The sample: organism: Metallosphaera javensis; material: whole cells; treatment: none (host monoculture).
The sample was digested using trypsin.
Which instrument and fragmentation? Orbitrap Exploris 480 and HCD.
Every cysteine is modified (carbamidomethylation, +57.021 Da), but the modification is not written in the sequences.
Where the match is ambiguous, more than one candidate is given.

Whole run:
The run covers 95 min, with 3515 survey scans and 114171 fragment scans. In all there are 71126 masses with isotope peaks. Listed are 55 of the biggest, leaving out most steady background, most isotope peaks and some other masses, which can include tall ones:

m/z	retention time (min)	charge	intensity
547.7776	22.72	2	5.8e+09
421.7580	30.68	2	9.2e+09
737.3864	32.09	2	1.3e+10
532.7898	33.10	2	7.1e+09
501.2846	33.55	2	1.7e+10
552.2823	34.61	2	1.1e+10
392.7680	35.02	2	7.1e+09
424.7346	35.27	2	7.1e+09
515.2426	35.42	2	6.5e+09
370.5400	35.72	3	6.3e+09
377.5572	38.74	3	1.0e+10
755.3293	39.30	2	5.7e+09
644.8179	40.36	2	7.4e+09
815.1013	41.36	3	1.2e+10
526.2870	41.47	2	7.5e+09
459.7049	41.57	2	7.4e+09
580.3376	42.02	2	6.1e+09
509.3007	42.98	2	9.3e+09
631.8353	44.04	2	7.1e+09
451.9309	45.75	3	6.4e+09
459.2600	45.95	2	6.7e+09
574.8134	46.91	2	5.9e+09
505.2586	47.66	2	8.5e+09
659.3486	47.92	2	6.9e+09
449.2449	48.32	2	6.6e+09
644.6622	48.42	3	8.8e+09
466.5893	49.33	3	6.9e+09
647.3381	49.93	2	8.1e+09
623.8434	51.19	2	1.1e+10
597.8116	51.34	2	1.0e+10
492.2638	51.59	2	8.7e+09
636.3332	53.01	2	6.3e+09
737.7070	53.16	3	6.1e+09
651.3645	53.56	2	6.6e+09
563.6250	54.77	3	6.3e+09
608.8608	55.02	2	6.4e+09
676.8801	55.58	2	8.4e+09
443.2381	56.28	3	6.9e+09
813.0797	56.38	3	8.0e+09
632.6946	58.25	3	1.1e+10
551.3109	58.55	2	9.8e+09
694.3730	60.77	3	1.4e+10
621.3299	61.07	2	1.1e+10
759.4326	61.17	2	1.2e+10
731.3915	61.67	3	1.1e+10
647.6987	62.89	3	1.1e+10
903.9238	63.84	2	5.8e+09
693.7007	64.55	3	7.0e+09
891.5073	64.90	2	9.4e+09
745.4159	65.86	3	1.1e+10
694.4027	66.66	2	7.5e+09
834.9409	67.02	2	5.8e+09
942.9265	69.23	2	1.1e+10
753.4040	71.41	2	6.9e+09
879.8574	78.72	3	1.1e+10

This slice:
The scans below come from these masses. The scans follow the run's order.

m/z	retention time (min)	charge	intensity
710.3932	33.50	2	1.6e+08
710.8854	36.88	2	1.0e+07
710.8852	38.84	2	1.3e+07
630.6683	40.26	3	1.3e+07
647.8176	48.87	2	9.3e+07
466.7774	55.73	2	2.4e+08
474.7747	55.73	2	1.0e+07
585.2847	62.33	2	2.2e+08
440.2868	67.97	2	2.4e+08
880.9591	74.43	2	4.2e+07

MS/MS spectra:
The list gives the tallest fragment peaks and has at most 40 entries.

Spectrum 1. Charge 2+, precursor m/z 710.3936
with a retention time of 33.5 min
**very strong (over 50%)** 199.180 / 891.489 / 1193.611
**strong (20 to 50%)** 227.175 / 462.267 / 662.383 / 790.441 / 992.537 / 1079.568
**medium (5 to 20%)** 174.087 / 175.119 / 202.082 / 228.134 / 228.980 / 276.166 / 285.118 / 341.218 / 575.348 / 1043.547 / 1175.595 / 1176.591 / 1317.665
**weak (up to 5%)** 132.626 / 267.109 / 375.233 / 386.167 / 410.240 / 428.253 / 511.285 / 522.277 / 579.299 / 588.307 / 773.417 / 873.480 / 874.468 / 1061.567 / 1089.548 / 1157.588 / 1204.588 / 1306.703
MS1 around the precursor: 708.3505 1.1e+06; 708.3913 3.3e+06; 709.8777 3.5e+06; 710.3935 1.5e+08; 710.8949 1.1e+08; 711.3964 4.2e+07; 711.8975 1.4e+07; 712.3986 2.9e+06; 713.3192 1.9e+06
Matches:
* LINSTTQSISVTR [99%]
Peaks accounted for:
mz,ion
174.087,int(NS-CO)
175.119,y1
199.180,a2
202.082,int(NS)
227.175,b2
228.134,int(IN)
276.166,y2
341.218,b3
375.233,y3
410.240,b4-H2O
428.253,b4
462.267,y4
511.285,b5-H2O
575.348,y5
588.307,y11-H2O++
662.383,y6
773.417,y7-NH3
790.441,y7
873.480,y8-H2O
874.468,y8-NH3
891.489,y8
992.537,y9
1061.567,y10-H2O
1079.568,y10
1175.595,y11-H2O
1176.591,y11-NH3
1193.611,y11
1306.703,y12

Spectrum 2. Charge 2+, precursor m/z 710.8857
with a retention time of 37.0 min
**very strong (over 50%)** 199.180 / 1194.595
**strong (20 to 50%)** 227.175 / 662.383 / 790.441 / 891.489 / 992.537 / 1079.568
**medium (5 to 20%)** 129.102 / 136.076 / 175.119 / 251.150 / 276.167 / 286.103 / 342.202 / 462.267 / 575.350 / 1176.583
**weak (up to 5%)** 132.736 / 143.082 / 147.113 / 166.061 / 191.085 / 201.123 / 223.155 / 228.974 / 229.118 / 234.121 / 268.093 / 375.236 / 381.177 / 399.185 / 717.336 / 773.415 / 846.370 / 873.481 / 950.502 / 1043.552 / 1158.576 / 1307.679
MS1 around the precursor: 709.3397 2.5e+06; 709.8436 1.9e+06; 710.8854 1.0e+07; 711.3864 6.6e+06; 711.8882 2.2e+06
Compared with scan 1, this peptide measures about 0.98 Da heavier. Recurring here: scan 1's y3, y4, y5, y6, y7, y8, y9 and y10. Shifted by that mass: scan 1's b3 to 342.202, y11 to 1194.595, y12 to 1307.679.
Matches:
* LIN[Deamidated]STTQSISVTR [99%]
Peaks accounted for:
mz,ion
175.119,y1
199.180,a2
201.123,int(SI)
227.175,b2
229.118,int(IN[Deamidated])
276.167,y2
342.202,b3
375.236,y3
462.267,y4
575.350,y5
662.383,y6
773.415,y7-NH3
790.441,y7
873.481,y8-H2O
891.489,y8
992.537,y9
1079.568,y10
1176.583,y11-H2O
1194.595,y11
1307.679,y12

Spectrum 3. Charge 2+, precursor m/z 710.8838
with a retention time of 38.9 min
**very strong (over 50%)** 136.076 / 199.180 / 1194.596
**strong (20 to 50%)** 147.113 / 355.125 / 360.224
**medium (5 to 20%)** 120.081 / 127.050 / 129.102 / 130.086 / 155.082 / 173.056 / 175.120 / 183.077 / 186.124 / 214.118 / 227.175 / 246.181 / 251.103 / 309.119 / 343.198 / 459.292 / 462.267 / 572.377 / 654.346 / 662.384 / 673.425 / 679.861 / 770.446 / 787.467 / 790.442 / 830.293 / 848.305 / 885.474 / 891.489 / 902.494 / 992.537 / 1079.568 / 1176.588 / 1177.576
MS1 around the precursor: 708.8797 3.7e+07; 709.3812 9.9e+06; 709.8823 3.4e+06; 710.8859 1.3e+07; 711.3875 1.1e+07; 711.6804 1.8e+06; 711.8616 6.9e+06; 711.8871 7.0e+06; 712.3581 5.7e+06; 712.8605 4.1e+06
The same precursor as scan 2, but 2 min later. The peaks in common include that scan's y1, y4, y6, y7, y8, y9, y10 and y11.
Matches:
* LIN[Deamidated]STTQSISVTR [99%]
Peaks accounted for:
mz,ion
175.120,y1
199.180,a2
227.175,b2
462.267,y4
654.346,y12++
662.384,y6
790.442,y7
891.489,y8
992.537,y9
1079.568,y10
1176.588,y11-H2O
1177.576,y11-NH3
1194.596,y11

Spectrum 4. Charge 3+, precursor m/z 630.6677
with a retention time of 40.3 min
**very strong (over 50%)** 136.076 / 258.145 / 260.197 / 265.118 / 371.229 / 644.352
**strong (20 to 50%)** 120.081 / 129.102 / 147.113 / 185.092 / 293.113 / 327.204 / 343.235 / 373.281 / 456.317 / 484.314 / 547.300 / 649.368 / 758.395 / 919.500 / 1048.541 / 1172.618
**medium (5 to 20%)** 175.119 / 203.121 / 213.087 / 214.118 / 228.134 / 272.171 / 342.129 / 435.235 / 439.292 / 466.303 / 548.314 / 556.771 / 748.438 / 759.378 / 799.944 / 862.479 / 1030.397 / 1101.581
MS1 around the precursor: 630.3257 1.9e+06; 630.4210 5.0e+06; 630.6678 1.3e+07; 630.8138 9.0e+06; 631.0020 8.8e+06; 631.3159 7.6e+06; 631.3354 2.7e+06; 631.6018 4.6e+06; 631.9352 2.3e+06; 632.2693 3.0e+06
Matches:
* YEVNLVATNKNPPGAFR [90%]
Peaks accounted for:
mz,ion
120.081,immonium F
136.076,immonium Y
175.119,y1
265.118,a2
293.113,b2
327.204,int(VNL)
435.235,y8-NH3++
547.300,y5
644.352,y6
758.395,y7
1101.581,y10
1172.618,y11

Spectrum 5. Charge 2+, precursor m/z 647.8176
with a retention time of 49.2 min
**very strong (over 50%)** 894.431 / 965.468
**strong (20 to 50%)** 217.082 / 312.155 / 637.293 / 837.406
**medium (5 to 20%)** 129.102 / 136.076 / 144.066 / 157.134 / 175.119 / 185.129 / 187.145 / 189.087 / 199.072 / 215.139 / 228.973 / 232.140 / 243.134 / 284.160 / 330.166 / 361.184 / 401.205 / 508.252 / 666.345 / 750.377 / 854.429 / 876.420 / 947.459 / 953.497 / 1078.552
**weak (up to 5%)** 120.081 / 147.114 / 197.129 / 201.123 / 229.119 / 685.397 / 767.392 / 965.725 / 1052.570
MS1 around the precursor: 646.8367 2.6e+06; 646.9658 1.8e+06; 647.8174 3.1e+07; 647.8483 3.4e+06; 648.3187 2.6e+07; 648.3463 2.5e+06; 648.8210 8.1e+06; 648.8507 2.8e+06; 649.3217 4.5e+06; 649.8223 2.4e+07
Matches:
* DTIAGSIEFEGR [99%]
Peaks accounted for:
mz,ion
120.081,immonium F
157.134,int(IA-CO)
175.119,y1
185.129,int(IA)
187.145,int(TI-CO)
189.087,a2
197.129,int(TI-H2O)
199.072,b2-H2O
201.123,int(SI)
215.139,int(TI)
217.082,b2
232.140,y2
243.134,int(IE)
312.155,b3-H2O
330.166,b3
361.184,y3
401.205,b4
508.252,y4
637.293,y5
750.377,y6
837.406,y7
876.420,y8-H2O
894.431,y8
947.459,y9-H2O
965.468,y9
1078.552,y10

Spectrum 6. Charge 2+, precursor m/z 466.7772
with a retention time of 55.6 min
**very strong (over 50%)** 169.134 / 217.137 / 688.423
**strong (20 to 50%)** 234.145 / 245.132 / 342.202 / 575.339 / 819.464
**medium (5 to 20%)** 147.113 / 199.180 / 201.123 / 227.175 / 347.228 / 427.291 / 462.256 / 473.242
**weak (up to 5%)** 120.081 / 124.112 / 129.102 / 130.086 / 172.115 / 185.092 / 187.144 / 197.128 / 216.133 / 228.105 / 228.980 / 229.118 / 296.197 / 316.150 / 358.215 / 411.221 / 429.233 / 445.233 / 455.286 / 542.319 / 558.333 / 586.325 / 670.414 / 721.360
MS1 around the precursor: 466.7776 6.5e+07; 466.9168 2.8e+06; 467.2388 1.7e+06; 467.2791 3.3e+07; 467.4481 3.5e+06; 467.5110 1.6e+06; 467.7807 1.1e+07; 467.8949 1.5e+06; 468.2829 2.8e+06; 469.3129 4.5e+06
Matches:
* LMLLDISK [99%]
Peaks accounted for:
mz,ion
129.102,y1-H2O
130.086,y1-NH3
147.113,y1
199.180,int(LL-CO)
201.123,int(IS)
216.133,y2-H2O
217.137,a2
227.175,int(LL)
229.118,int(LD)
234.145,y2
245.132,b2
316.150,int(DIS)
342.202,int(LLD)
347.228,y3
358.215,b3
429.233,int(LDIS)
445.233,y4-NH3
455.286,int(LLDI)
462.256,y4
473.242,int(MLLD)
558.333,a5
575.339,y5
586.325,b5
670.414,y6-H2O
688.423,y6
819.464,y7

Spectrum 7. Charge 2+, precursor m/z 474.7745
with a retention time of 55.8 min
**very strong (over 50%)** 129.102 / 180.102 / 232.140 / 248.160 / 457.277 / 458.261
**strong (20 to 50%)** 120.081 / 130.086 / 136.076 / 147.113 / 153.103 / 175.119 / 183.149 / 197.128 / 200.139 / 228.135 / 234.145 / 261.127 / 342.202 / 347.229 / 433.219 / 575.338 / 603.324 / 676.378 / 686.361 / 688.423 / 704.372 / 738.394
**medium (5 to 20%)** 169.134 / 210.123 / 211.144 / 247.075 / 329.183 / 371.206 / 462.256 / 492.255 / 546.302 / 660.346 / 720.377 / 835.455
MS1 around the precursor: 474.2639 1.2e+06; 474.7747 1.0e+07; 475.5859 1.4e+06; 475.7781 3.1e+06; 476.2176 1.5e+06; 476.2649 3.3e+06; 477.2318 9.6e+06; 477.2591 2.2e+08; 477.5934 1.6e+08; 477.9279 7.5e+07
Compared with scan 6, this peptide measures about 15.99 Da heavier. The peaks in common include scan 6's y1, y2, y3, y4, y5 and y6. Moved by the same mass: that scan's b2 to 261.127, y7 to 835.455.
Matches:
* LM[Oxidation]LLDISK [99%]
Peaks accounted for:
mz,ion
129.102,y1-H2O
130.086,y1-NH3
147.113,y1
197.128,b2-CH4SO
234.145,y2
261.127,b2
342.202,int(LLD)
347.229,y3
462.256,y4
575.338,y5
688.423,y6
835.455,y7

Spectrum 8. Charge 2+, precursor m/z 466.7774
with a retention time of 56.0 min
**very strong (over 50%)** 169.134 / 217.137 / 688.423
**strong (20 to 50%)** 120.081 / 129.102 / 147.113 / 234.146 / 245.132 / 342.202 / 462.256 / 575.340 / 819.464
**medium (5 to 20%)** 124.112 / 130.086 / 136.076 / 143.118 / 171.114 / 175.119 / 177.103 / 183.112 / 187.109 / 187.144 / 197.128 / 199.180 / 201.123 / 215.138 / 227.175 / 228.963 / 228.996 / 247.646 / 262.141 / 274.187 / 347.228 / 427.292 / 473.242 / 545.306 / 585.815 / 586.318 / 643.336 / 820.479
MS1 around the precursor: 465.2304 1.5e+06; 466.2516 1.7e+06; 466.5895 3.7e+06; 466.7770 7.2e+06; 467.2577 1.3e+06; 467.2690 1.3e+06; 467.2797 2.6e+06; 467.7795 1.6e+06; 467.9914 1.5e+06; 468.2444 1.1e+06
Same precursor as scan 6 and at about the same time. The peaks in common include scan 6's b2, y1, y2, y3, y4, y5, y6 and y7.
Matches:
* LMLLDISK [99%]
Peaks accounted for:
mz,ion
129.102,y1-H2O
130.086,y1-NH3
147.113,y1
183.112,int(IS-H2O)
199.180,int(LL-CO)
201.123,int(IS)
217.137,a2
227.175,int(LL)
234.146,y2
245.132,b2
342.202,int(LLD)
347.228,y3
462.256,y4
473.242,int(MLLD)
575.340,y5
688.423,y6
819.464,y7

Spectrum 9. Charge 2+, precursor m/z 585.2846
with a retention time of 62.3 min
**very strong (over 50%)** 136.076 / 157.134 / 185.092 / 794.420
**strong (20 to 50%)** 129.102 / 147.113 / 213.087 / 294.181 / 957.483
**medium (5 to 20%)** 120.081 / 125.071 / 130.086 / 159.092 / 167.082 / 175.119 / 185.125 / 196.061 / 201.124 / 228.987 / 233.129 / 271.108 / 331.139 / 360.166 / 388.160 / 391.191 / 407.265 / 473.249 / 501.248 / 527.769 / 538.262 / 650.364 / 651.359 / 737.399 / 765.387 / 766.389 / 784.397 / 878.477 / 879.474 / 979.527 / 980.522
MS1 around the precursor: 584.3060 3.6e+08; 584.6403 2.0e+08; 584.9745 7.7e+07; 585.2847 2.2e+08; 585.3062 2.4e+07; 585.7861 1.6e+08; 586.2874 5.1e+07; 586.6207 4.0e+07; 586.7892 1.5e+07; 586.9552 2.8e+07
Matches:
* DPYGSGWLFK [99%]
Peaks accounted for:
mz,ion
120.081,immonium F
129.102,y1-H2O
130.086,y1-NH3
136.076,immonium Y
147.113,y1
159.092,immonium W
185.092,a2
213.087,b2
294.181,y2
331.139,int(SGW)
388.160,int(GSGW)
407.265,y3
527.769,y9++
650.364,y5
737.399,y6
794.420,y7
957.483,y8
Apparently also in the isolation window: AIDDIDKTINLFSER, charge 3, m/z 583.97; its peaks: y1 175.119, y3 391.191, y4 538.262, y6 765.387, y7 878.477, y8 979.527

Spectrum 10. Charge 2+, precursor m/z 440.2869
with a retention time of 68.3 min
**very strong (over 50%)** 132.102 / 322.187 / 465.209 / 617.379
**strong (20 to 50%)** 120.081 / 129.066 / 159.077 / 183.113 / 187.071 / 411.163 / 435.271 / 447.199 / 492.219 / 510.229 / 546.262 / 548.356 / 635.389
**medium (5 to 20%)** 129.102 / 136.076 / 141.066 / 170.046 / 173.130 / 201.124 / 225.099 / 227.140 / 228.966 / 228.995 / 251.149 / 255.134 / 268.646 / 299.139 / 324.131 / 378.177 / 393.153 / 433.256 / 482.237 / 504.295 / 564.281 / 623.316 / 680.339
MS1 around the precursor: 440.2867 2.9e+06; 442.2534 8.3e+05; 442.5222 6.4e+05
Matches:
* AIHLLSLL [85%]
Peaks accounted for:
mz,ion
132.102,y1
322.187,b3
435.271,b4
548.356,b5
617.379,b6-H2O
635.389,b6

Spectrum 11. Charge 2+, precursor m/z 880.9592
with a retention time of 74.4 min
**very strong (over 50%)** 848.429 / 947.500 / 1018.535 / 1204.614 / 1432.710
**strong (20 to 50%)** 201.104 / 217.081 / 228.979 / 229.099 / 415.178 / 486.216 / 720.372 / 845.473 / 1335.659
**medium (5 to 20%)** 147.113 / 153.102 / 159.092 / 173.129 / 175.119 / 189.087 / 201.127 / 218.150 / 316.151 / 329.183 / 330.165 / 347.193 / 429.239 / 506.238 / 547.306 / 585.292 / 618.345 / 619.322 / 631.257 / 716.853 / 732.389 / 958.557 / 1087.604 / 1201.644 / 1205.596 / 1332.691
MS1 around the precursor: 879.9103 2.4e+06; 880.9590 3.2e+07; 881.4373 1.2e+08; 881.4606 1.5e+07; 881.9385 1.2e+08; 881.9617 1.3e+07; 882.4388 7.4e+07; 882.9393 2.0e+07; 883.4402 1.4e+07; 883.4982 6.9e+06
Matches:
* LSLDMNEILNASIEAK [99%]
Peaks accounted for:
mz,ion
147.113,y1
173.129,a2
218.150,y2
329.183,y3-H2O
330.165,y3-NH3
347.193,y3
429.239,b4
547.306,y5
618.345,y6
732.389,y7
845.473,y8
958.557,y9
1087.604,y10
1201.644,y11
1332.691,y12

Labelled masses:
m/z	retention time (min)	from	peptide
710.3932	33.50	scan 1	LINSTTQSISVTR
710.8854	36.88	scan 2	LIN[Deamidated]STTQSISVTR
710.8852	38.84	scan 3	LIN[Deamidated]STTQSISVTR
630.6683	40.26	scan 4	YEVNLVATNKNPPGAFR
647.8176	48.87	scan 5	DTIAGSIEFEGR
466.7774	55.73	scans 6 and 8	LMLLDISK
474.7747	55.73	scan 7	LM[Oxidation]LLDISK
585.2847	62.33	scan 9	DPYGSGWLFK
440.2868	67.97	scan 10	AIHLLSLL
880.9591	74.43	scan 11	LSLDMNEILNASIEAK